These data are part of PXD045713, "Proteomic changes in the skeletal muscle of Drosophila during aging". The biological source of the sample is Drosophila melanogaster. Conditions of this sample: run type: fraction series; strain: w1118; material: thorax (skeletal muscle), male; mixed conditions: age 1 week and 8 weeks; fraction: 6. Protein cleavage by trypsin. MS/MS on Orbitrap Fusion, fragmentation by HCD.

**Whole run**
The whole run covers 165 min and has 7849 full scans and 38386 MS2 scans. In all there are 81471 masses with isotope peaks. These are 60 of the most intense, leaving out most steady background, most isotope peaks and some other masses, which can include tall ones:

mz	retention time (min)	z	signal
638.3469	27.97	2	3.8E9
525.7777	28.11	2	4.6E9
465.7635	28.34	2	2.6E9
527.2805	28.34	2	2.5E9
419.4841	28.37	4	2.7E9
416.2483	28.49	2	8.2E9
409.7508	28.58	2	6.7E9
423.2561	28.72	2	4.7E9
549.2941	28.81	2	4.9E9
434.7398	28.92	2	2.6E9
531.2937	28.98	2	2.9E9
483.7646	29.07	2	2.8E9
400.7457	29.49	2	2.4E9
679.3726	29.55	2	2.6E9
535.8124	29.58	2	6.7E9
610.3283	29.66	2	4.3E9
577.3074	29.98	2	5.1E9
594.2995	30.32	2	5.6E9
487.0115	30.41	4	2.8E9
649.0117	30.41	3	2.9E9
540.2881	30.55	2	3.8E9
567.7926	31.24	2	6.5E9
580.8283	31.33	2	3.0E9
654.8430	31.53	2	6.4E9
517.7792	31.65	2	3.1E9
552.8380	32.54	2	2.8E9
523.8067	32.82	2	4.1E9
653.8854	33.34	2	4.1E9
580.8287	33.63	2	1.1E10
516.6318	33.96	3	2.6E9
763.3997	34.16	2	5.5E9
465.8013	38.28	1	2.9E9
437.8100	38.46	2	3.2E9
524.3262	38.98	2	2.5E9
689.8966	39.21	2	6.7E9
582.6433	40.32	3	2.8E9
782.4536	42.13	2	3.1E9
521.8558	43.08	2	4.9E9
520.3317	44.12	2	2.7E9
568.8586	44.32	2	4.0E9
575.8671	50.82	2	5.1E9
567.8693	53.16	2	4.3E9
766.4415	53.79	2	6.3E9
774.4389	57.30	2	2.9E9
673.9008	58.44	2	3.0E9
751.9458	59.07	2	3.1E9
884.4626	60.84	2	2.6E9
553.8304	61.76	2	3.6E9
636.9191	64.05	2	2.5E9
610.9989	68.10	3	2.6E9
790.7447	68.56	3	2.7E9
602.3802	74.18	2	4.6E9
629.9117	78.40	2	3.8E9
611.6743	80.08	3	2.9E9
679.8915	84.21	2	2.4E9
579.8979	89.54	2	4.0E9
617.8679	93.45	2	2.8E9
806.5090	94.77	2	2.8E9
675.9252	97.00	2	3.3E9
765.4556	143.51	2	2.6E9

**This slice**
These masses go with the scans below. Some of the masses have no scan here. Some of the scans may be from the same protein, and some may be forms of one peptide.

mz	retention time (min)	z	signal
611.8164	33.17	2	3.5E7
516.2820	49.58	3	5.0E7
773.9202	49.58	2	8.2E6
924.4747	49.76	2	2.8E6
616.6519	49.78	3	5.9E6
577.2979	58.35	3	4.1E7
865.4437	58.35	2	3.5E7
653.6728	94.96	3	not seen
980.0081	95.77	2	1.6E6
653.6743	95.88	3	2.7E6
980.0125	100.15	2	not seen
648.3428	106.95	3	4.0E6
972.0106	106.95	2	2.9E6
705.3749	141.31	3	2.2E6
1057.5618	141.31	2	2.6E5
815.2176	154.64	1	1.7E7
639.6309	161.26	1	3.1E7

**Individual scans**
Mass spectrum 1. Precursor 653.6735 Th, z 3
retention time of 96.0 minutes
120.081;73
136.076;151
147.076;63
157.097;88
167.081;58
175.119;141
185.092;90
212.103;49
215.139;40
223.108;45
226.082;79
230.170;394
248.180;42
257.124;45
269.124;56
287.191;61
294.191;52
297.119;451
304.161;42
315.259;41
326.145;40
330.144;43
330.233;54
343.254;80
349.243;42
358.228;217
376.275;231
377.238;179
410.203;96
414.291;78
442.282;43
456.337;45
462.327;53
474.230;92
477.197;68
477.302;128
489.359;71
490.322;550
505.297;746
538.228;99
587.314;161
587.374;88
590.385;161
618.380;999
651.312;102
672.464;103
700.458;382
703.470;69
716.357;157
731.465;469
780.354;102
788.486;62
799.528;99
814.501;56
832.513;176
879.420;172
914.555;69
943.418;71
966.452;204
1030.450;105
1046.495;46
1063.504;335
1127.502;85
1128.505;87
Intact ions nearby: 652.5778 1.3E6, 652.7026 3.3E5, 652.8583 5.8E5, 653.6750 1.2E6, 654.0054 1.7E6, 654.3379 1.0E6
Sequences that fit:
- [TMT6plex]-GAFLLTPSYELSM[Oxidation]ER, probability 0.99
Source protein: Uncharacterized protein, isoform C (Dmel\CG14445, X2JAM0)
Explained peaks:
m/z 120.081: imm. F
m/z 136.076: imm. Y
m/z 157.097: internal-PS-CO
m/z 167.081: internal-PS-H2O
m/z 175.119: y1
m/z 185.092: internal-PS
m/z 215.139: internal-LT
m/z 230.170: whole tag
m/z 287.191: b1
m/z 304.161: y2
m/z 330.233: a2
m/z 358.228: b2
m/z 474.230: y4-CH4SO
m/z 477.197: internal-PSYE
m/z 477.302: a3
m/z 505.297: b3
m/z 538.228: y4
m/z 587.314: y5-CH4SO
m/z 590.385: a4
m/z 618.380: b4
m/z 651.312: y5
m/z 703.470: a5
m/z 716.357: y6-CH4SO
m/z 731.465: b5
m/z 780.354: y6
m/z 814.501: b6-H2O
m/z 832.513: b6
m/z 879.420: y7-CH4SO
m/z 943.418: y7
m/z 966.452: y8-CH4SO
m/z 1030.450: y8
m/z 1063.504: y9-CH4SO
m/z 1127.502: y9
m/z 1128.505: y9 13C

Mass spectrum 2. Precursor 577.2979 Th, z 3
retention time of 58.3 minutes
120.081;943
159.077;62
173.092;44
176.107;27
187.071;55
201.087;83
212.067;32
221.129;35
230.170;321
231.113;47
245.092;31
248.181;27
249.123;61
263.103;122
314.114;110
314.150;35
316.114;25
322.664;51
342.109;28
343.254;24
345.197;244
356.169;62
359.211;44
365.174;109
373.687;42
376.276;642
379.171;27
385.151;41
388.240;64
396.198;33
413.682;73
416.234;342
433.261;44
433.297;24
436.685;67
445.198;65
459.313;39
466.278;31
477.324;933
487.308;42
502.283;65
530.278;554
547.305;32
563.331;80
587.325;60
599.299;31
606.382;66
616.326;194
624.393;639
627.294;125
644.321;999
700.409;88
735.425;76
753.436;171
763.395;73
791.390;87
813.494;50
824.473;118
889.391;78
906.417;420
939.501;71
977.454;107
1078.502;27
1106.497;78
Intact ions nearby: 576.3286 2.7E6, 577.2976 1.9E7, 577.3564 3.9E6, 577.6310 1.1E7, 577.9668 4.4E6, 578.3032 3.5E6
Sequences that fit:
- [TMT6plex]-DANNFDAEFTK[TMT6plex], probability 0.99
Source protein: Protein kinase C (Pkc98E, P13678)
Explained peaks:
m/z 120.081: imm. F
m/z 159.077: internal-DA-CO
m/z 173.092: internal-AE-CO
m/z 187.071: internal-DA
m/z 201.087: internal-AE
m/z 221.129: internal-FT-CO
m/z 230.170: whole tag
m/z 231.113: internal-FT-H2O
m/z 249.123: internal-FT
m/z 263.103: internal-FD
m/z 316.114: internal-DAE
m/z 345.197: b1
m/z 376.276: y1
m/z 388.240: a2
m/z 416.234: b2
m/z 459.313: y2-H2O
m/z 477.324: y2
m/z 502.283: a3
m/z 530.278: b3
m/z 606.382: y3-H2O
m/z 616.326: a4
m/z 624.393: y3
m/z 627.294: b4-NH3
m/z 644.321: b4
m/z 735.425: y4-H2O
m/z 753.436: y4
m/z 763.395: a5
m/z 791.390: b5
m/z 824.473: y5
m/z 889.391: b6-NH3
m/z 906.417: b6
m/z 939.501: y6
m/z 977.454: b7
m/z 1078.502: a8
m/z 1106.497: b8
Probably mixed in: [TMT6plex]-EEVIIVQQPPPPR (3+), giving y4 466.278, y5 563.331, b3 587.325, b4 700.409, b5 813.494

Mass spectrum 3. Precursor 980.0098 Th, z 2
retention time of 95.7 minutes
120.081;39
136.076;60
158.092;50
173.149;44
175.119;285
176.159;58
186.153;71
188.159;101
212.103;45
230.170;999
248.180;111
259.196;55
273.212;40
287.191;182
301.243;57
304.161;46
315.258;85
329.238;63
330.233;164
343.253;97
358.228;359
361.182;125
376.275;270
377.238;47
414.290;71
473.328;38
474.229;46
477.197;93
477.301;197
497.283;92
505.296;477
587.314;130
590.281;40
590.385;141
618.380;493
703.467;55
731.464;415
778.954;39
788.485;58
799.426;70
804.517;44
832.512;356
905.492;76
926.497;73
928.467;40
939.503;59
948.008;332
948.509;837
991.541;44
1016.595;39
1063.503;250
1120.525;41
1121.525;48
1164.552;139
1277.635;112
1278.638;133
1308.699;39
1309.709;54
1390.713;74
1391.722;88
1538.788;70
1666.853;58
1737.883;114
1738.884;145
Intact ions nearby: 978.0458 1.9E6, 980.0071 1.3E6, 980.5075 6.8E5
The same neutral mass as scan 1, in a different charge state and at about the same time. Recurring here: scan 1's b1, b2, b3, b4, b5, b6, y1 and y2.
Sequences that fit:
- [TMT6plex]-GAFLLTPSYELSM[Oxidation]ER, probability 0.99
Source protein: Uncharacterized protein, isoform C (Dmel\CG14445, X2JAM0)
Explained peaks:
m/z 120.081: imm. F
m/z 136.076: imm. Y
m/z 158.092: y1-NH3
m/z 175.119: y1
m/z 230.170: whole tag
m/z 259.196: a1
m/z 287.191: b1
m/z 304.161: y2
m/z 330.233: a2
m/z 358.228: b2
m/z 474.229: y4-CH4SO
m/z 477.197: internal-PSYE
m/z 477.301: a3
m/z 505.296: b3
m/z 587.314: y5-CH4SO
m/z 590.281: internal-PSYEL
m/z 590.385: a4
m/z 618.380: b4
m/z 703.467: a5
m/z 731.464: b5
m/z 804.517: a6
m/z 832.512: b6
m/z 948.008: precursor-CH4SO 2+
m/z 1016.595: b8
m/z 1063.503: y9-CH4SO
m/z 1164.552: y10-CH4SO
m/z 1277.635: y11-CH4SO
m/z 1278.638: y11-CH4SO 13C
m/z 1308.699: b10
m/z 1309.709: b10 13C
m/z 1390.713: y12-CH4SO
m/z 1391.722: y12-CH4SO 13C

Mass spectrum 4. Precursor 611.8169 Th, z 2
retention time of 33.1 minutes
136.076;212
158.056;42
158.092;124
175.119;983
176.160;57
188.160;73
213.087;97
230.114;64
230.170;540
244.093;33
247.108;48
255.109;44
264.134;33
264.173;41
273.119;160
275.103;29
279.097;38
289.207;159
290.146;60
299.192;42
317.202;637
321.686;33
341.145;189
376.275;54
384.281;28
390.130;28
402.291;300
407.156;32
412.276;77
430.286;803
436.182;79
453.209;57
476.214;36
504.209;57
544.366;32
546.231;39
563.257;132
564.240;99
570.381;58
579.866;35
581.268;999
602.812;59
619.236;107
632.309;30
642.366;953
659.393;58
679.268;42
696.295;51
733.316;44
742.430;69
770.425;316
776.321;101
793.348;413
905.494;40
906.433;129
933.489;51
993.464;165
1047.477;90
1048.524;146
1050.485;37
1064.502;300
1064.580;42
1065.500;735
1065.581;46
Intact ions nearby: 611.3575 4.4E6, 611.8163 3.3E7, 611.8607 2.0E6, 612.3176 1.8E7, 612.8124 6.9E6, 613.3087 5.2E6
Sequences that fit:
- [TMT6plex]-SLPDQYDR, probability 0.99
Source protein: Uricase (Uro, P16163)
Explained peaks:
m/z 136.076: imm. Y
m/z 158.092: y1-NH3
m/z 175.119: y1
m/z 213.087: internal-PD
m/z 230.170: whole tag
m/z 244.093: internal-DQ
m/z 273.119: y2-NH3
m/z 279.097: internal-YD
m/z 289.207: a1
m/z 290.146: y2
m/z 317.202: b1
m/z 341.145: internal-PDQ
m/z 402.291: a2
m/z 407.156: internal-DQY
m/z 412.276: b2-H2O
m/z 430.286: b2
m/z 436.182: y3-NH3
m/z 453.209: y3
m/z 504.209: internal-PDQY
m/z 563.257: y4-H2O
m/z 564.240: y4-NH3
m/z 581.268: y4
m/z 602.812: precursor-H2O 2+
m/z 619.236: internal-PDQYD
m/z 642.366: b4
m/z 679.268: y5-NH3
m/z 696.295: y5
m/z 742.430: a5
m/z 770.425: b5
m/z 776.321: y6-NH3
m/z 793.348: y6
m/z 905.494: a6
m/z 906.433: y7
m/z 933.489: b6
m/z 1048.524: b7

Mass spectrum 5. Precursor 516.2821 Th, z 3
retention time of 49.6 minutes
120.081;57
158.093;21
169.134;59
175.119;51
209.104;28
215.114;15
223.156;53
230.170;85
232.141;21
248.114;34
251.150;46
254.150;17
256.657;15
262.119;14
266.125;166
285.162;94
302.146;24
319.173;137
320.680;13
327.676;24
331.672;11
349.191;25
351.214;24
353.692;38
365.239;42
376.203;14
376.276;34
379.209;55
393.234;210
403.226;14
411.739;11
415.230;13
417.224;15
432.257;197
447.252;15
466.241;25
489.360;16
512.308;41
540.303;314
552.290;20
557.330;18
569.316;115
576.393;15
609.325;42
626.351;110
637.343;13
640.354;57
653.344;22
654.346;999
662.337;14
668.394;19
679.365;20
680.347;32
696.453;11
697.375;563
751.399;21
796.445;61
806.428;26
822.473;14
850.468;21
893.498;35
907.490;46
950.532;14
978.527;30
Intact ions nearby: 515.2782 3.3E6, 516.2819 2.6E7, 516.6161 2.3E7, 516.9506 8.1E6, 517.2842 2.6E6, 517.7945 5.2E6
Sequences that fit:
- [TMT6plex]-YFNPVGAHISGR, probability 0.99
Source protein: UDP-glucose 4-epimerase (Gale, Q9W0P5)
Explained peaks:
m/z 120.081: imm. F
m/z 158.093: y1-NH3
m/z 175.119: y1
m/z 209.104: internal-AH
m/z 215.114: y2-NH3
m/z 223.156: internal-HI-CO
m/z 230.170: whole tag
m/z 232.141: y2
m/z 251.150: internal-HI
m/z 254.150: internal-PVG
m/z 262.119: internal-FN
m/z 266.125: internal-GAH
m/z 285.162: y5 2+
m/z 302.146: y3-NH3
m/z 319.173: y3
m/z 320.680: y6 2+
m/z 349.191: y7 2+
m/z 365.239: a1
m/z 379.209: internal-GAHI
m/z 393.234: b1
m/z 415.230: y4-NH3
m/z 432.257: y4
m/z 447.252: y9 2+
m/z 512.308: a2
m/z 540.303: b2
m/z 552.290: y5-NH3
m/z 569.316: y5
m/z 626.351: a3
m/z 640.354: y6
m/z 654.346: b3
m/z 679.365: y7-H2O
m/z 680.347: y7-NH3
m/z 697.375: y7
m/z 751.399: b4
m/z 796.445: y8
m/z 822.473: a5
m/z 850.468: b5
m/z 893.498: y9
m/z 907.490: b6
m/z 950.532: a7
m/z 978.527: b7

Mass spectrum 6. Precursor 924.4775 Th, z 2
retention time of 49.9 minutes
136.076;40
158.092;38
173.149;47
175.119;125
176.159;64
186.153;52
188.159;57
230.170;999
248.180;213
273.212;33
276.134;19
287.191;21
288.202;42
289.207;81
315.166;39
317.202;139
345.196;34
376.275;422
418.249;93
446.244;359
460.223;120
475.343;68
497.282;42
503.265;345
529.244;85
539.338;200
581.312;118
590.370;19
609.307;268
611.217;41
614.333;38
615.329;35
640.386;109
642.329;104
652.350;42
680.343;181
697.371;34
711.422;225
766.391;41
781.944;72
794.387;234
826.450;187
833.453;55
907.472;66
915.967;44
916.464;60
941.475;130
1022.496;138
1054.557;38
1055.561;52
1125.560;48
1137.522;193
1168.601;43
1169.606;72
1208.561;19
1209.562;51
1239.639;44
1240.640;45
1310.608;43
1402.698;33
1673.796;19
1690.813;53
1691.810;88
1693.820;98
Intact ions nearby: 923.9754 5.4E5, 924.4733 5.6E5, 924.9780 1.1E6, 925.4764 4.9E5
Sequences that fit:
- [TMT6plex]-SEYANLDDATYK[TMT6plex], probability 0.99
Source protein: GH24926p (CG42361-RA, C1C591)
Explained peaks:
m/z 136.076: imm. Y
m/z 230.170: whole tag
m/z 289.207: a1
m/z 317.202: b1
m/z 376.275: y1
m/z 418.249: a2
m/z 446.244: b2
m/z 539.338: y2
m/z 581.312: a3
m/z 609.307: b3
m/z 640.386: y3
m/z 652.350: a4
m/z 680.343: b4
m/z 711.422: y4
m/z 766.391: a5
m/z 794.387: b5
m/z 826.450: y5
m/z 907.472: b6
m/z 915.967: precursor-NH3 2+
m/z 916.464: precursor-NH3 2+ 13C
m/z 941.475: y6
m/z 1022.496: b7
m/z 1054.557: y7
m/z 1137.522: b8
m/z 1168.601: y8
m/z 1208.561: b9
m/z 1239.639: y9
m/z 1240.640: y9 13C
m/z 1402.698: y10

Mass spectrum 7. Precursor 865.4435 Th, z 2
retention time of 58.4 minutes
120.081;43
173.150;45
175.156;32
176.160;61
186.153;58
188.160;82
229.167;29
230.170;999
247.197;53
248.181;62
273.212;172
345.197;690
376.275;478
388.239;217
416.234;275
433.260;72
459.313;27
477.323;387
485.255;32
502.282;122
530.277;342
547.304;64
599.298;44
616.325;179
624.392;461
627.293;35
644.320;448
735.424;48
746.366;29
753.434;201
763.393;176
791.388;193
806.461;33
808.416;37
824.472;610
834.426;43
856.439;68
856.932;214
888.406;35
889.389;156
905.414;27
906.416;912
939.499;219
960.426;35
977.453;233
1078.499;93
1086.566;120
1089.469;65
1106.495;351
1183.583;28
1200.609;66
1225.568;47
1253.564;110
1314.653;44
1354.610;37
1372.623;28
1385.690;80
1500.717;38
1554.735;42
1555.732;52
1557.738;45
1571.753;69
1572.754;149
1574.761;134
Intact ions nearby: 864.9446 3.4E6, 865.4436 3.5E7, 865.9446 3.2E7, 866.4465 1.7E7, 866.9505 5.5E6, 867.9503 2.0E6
The same neutral mass as scan 2, at another charge and at about the same time. The peaks in common include scan 2's b7, b8, y1, y2, y3, y4, y5 and y6.
Sequences that fit:
- [TMT6plex]-DANNFDAEFTK[TMT6plex], probability 0.99
Source protein: Protein kinase C (Pkc98E, P13678)
Explained peaks:
m/z 120.081: imm. F
m/z 230.170: whole tag
m/z 345.197: b1
m/z 376.275: y1
m/z 388.239: a2
m/z 416.234: b2
m/z 459.313: y2-H2O
m/z 477.323: y2
m/z 502.282: a3
m/z 530.277: b3
m/z 616.325: a4
m/z 624.392: y3
m/z 627.293: b4-NH3
m/z 644.320: b4
m/z 735.424: y4-H2O
m/z 753.434: y4
m/z 763.393: a5
m/z 791.388: b5
m/z 806.461: y5-H2O
m/z 824.472: y5
m/z 856.439: precursor-H2O 2+
m/z 856.932: precursor-NH3 2+
m/z 888.406: b6-H2O
m/z 889.389: b6-NH3
m/z 906.416: b6
m/z 939.499: y6
m/z 960.426: b7-NH3
m/z 977.453: b7
m/z 1078.499: a8
m/z 1086.566: y7
m/z 1089.469: b8-NH3
m/z 1106.495: b8
m/z 1183.583: y8-NH3
m/z 1200.609: y8
m/z 1225.568: a9
m/z 1253.564: b9
m/z 1314.653: y9
m/z 1354.610: b10
m/z 1385.690: y10

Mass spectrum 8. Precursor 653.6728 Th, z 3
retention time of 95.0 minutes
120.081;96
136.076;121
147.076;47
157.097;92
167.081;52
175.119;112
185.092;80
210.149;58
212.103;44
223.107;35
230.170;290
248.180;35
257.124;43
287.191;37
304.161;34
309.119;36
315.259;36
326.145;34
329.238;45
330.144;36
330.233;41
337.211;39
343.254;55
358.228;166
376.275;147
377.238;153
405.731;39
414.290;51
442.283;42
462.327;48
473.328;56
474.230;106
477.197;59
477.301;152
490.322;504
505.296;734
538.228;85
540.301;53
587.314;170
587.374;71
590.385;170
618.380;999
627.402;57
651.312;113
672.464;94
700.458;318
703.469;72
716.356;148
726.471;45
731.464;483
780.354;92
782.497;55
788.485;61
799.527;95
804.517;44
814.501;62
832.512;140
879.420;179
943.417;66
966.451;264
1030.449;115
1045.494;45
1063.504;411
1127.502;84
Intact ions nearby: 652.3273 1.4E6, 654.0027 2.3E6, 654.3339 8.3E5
The same precursor as scan 1. The peaks in common include scan 1's y1, y2, y4, y5, y6, y7, y8 and y9.
Sequences that fit:
- [TMT6plex]-GAFLLTPSYELSM[Oxidation]ER, probability 0.99
Source protein: Uncharacterized protein, isoform C (Dmel\CG14445, X2JAM0)
Explained peaks:
m/z 120.081: imm. F
m/z 136.076: imm. Y
m/z 157.097: internal-PS-CO
m/z 167.081: internal-PS-H2O
m/z 175.119: y1
m/z 185.092: internal-PS
m/z 230.170: whole tag
m/z 287.191: b1
m/z 304.161: y2
m/z 330.233: a2
m/z 358.228: b2
m/z 474.230: y4-CH4SO
m/z 477.197: internal-PSYE
m/z 477.301: a3
m/z 505.296: b3
m/z 538.228: y4
m/z 587.314: y5-CH4SO
m/z 590.385: a4
m/z 618.380: b4
m/z 651.312: y5
m/z 703.469: a5
m/z 716.356: y6-CH4SO
m/z 731.464: b5
m/z 780.354: y6
m/z 804.517: a6
m/z 814.501: b6-H2O
m/z 832.512: b6
m/z 879.420: y7-CH4SO
m/z 943.417: y7
m/z 966.451: y8-CH4SO
m/z 1030.449: y8
m/z 1063.504: y9-CH4SO
m/z 1127.502: y9

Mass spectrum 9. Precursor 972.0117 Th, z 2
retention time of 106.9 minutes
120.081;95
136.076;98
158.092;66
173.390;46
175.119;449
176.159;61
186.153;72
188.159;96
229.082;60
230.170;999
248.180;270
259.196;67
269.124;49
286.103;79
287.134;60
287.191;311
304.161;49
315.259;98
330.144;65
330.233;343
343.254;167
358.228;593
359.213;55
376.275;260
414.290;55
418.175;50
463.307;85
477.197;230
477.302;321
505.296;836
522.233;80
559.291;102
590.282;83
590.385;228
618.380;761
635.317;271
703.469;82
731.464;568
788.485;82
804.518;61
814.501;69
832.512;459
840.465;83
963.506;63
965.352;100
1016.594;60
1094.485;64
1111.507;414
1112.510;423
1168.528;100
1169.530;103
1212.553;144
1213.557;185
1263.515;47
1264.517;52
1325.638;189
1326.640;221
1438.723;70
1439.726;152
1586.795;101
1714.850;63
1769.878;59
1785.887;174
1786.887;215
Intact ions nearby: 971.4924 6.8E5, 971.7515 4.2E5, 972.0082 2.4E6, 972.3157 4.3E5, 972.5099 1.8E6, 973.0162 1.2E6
Relative to scan 8, this peptide measures about 15.99 Da lighter. The peaks in common include scan 8's b1, b2, b3, b4, b5, b6, y1 and y2. Shifted by that mass: that scan's y4 to 522.233, y5 to 635.317, y9 to 1111.507.
Sequences that fit:
- [TMT6plex]-GAFLLTPSYELSMER, probability 0.99
Source protein: Uncharacterized protein, isoform C (Dmel\CG14445, X2JAM0)
Explained peaks:
m/z 120.081: imm. F
m/z 136.076: imm. Y
m/z 158.092: y1-NH3
m/z 175.119: y1
m/z 230.170: whole tag
m/z 259.196: a1
m/z 287.134: y2-NH3
m/z 287.191: b1
m/z 304.161: y2
m/z 330.233: a2
m/z 358.228: b2
m/z 418.175: y3-NH3
m/z 477.197: internal-PSYE
m/z 477.302: a3
m/z 505.296: b3
m/z 522.233: y4
m/z 590.282: internal-PSYEL
m/z 590.385: a4
m/z 618.380: b4
m/z 635.317: y5
m/z 703.469: a5
m/z 731.464: b5
m/z 804.518: a6
m/z 814.501: b6-H2O
m/z 832.512: b6
m/z 1016.594: b8
m/z 1094.485: y9-NH3
m/z 1111.507: y9
m/z 1112.510: y9 13C
m/z 1212.553: y10
m/z 1213.557: y10 13C
m/z 1325.638: y11
m/z 1326.640: y11 13C
m/z 1438.723: y12

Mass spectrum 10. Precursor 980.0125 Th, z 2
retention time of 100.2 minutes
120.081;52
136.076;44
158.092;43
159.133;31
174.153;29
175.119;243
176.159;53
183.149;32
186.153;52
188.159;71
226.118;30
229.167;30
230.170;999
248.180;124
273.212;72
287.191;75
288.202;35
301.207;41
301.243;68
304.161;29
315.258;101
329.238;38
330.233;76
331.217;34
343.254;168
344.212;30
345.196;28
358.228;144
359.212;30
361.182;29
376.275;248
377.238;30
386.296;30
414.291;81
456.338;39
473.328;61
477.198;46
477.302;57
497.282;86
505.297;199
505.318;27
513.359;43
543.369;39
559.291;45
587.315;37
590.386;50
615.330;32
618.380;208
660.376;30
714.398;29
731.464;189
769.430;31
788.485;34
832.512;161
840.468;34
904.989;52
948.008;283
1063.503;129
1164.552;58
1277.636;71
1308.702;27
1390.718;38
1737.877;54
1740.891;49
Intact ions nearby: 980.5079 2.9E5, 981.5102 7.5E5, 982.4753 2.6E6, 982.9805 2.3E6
Same precursor as scan 3, but 4 min later. Shared peaks include that scan's b2, b3, b4, b5, b6, b10, y1 and y2.
Sequences that fit:
- [TMT6plex]-GAFLLTPSYELSM[Oxidation]ER, probability 0.99
Source protein: Uncharacterized protein, isoform C (Dmel\CG14445, X2JAM0)
Explained peaks:
m/z 120.081: imm. F
m/z 136.076: imm. Y
m/z 158.092: y1-NH3
m/z 175.119: y1
m/z 230.170: whole tag
m/z 287.191: b1
m/z 304.161: y2
m/z 330.233: a2
m/z 358.228: b2
m/z 477.198: internal-PSYE
m/z 477.302: a3
m/z 505.297: b3
m/z 587.315: y5-CH4SO
m/z 590.386: a4
m/z 618.380: b4
m/z 731.464: b5
m/z 832.512: b6
m/z 948.008: precursor-CH4SO 2+
m/z 1063.503: y9-CH4SO
m/z 1164.552: y10-CH4SO
m/z 1277.636: y11-CH4SO
m/z 1308.702: b10
m/z 1390.718: y12-CH4SO

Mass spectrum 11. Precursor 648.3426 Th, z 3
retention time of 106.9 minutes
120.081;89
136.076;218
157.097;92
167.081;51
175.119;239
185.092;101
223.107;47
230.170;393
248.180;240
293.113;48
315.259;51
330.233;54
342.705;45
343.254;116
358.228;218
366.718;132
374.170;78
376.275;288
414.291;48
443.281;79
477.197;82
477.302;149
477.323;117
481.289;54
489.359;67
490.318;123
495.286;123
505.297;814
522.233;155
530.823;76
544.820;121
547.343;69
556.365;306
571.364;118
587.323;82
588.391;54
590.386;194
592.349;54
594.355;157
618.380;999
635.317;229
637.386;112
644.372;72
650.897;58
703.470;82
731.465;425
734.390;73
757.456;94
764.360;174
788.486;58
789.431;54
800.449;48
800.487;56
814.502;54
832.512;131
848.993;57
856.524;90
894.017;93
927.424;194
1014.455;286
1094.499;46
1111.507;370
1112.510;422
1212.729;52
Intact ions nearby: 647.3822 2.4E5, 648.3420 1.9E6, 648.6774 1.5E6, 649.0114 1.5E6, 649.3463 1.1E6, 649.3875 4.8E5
The same neutral mass as scan 9, at another charge and at about the same time. The peaks in common include that scan's b3, b4, b5, b6, y1, y4, y5 and y9.
Sequences that fit:
- [TMT6plex]-GAFLLTPSYELSMER, probability 0.99
Source protein: Uncharacterized protein, isoform C (Dmel\CG14445, X2JAM0)
Explained peaks:
m/z 120.081: imm. F
m/z 136.076: imm. Y
m/z 157.097: internal-PS-CO
m/z 167.081: internal-PS-H2O
m/z 175.119: y1
m/z 185.092: internal-PS
m/z 230.170: whole tag
m/z 293.113: internal-YE
m/z 330.233: a2
m/z 358.228: b2
m/z 374.170: y6-NH3 2+
m/z 477.197: internal-PSYE
m/z 477.302: a3
m/z 505.297: b3
m/z 522.233: y4
m/z 590.386: a4
m/z 618.380: b4
m/z 635.317: y5
m/z 703.470: a5
m/z 731.465: b5
m/z 764.360: y6
m/z 814.502: b6-H2O
m/z 832.512: b6
m/z 927.424: y7
m/z 1014.455: y8
m/z 1111.507: y9
m/z 1112.510: y9 13C

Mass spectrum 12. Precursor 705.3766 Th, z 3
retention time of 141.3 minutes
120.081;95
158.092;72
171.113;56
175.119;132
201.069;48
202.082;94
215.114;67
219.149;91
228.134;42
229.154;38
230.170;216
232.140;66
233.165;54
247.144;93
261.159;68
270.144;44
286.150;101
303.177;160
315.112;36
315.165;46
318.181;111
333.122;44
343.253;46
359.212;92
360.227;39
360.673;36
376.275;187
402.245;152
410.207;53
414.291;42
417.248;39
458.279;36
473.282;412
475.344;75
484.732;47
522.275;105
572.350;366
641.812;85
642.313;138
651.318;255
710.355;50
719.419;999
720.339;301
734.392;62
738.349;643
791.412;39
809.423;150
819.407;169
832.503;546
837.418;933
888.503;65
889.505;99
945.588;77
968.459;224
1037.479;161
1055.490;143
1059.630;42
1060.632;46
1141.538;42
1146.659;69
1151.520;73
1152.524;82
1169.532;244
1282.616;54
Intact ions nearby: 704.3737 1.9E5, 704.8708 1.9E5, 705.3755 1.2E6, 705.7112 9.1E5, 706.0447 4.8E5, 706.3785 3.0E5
Sequences that fit:
- [TMT6plex]-EYESVMSNLIFVAVAGR, probability 0.99
Source protein: Bifunctional phosphoribosylaminoimidazole carboxylase/phosphoribosylaminoimidazole succinocarboxamide synthetase (Paics, Q9I7S8)
Explained peaks:
m/z 120.081: imm. F
m/z 158.092: y1-NH3
m/z 171.113: internal-VA
m/z 175.119: y1
m/z 202.082: internal-SN
m/z 215.114: y2-NH3
m/z 219.149: internal-FV-CO
m/z 228.134: internal-NL
m/z 230.170: whole tag
m/z 232.140: y2
m/z 233.165: internal-IF-CO
m/z 247.144: internal-FV
m/z 261.159: internal-IF
m/z 286.150: y3-NH3
m/z 303.177: y3
m/z 315.112: internal-MSN-H2O
m/z 315.165: internal-SNL
m/z 318.181: internal-FVA
m/z 333.122: internal-MSN
m/z 359.212: b1
m/z 360.227: internal-IFV
m/z 402.245: y4
m/z 417.248: internal-FVAV
m/z 473.282: y5
m/z 522.275: b2
m/z 572.350: y6
m/z 651.318: b3
m/z 710.355: a4
m/z 719.419: y7
m/z 720.339: b4-H2O
m/z 738.349: b4
m/z 809.423: a5
m/z 819.407: b5-H2O
m/z 832.503: y8
m/z 837.418: b5
m/z 945.588: y9
m/z 968.459: b6
m/z 1037.479: b7-H2O
m/z 1055.490: b7
m/z 1059.630: y10
m/z 1060.632: y10 13C
m/z 1141.538: a8
m/z 1146.659: y11
m/z 1151.520: b8-H2O
m/z 1152.524: b8-H2O 13C
m/z 1169.532: b8
m/z 1282.616: b9

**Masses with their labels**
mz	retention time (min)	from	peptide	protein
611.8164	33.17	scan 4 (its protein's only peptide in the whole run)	[TMT6plex]-SLPDQYDR	Uro (rests on one peptide)
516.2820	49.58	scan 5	[TMT6plex]-YFNPVGAHISGR	Gale
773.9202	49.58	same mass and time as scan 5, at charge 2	[TMT6plex]-YFNPVGAHISGR	Gale
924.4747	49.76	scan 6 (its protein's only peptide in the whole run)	[TMT6plex]-SEYANLDDATYK[TMT6plex]	GH24926p (C1C591) (rests on one peptide)
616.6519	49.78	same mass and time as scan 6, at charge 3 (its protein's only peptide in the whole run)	[TMT6plex]-SEYANLDDATYK[TMT6plex]	GH24926p (C1C591) (rests on one peptide)
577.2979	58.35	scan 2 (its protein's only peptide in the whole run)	[TMT6plex]-DANNFDAEFTK[TMT6plex]	Pkc98E (rests on one peptide)
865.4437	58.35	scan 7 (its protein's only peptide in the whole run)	[TMT6plex]-DANNFDAEFTK[TMT6plex]	Pkc98E (rests on one peptide)
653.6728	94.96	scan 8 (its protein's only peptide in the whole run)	[TMT6plex]-GAFLLTPSYELSM[Oxidation]ER	Uncharacterized protein, isoform C (X2JAM0) (rests on one peptide)
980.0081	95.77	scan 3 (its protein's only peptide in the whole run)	[TMT6plex]-GAFLLTPSYELSM[Oxidation]ER	Uncharacterized protein, isoform C (X2JAM0) (rests on one peptide)
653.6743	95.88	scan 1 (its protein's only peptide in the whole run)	[TMT6plex]-GAFLLTPSYELSM[Oxidation]ER	Uncharacterized protein, isoform C (X2JAM0) (rests on one peptide)
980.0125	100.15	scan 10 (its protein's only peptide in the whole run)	[TMT6plex]-GAFLLTPSYELSM[Oxidation]ER	Uncharacterized protein, isoform C (X2JAM0) (rests on one peptide)
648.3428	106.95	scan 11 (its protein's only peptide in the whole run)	[TMT6plex]-GAFLLTPSYELSMER	Uncharacterized protein, isoform C (X2JAM0) (rests on one peptide)
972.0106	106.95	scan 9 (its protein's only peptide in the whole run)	[TMT6plex]-GAFLLTPSYELSMER	Uncharacterized protein, isoform C (X2JAM0) (rests on one peptide)
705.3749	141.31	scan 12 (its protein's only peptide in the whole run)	[TMT6plex]-EYESVMSNLIFVAVAGR	Paics (rests on one peptide)
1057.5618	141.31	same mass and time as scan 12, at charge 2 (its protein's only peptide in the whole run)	[TMT6plex]-EYESVMSNLIFVAVAGR	Paics (rests on one peptide)
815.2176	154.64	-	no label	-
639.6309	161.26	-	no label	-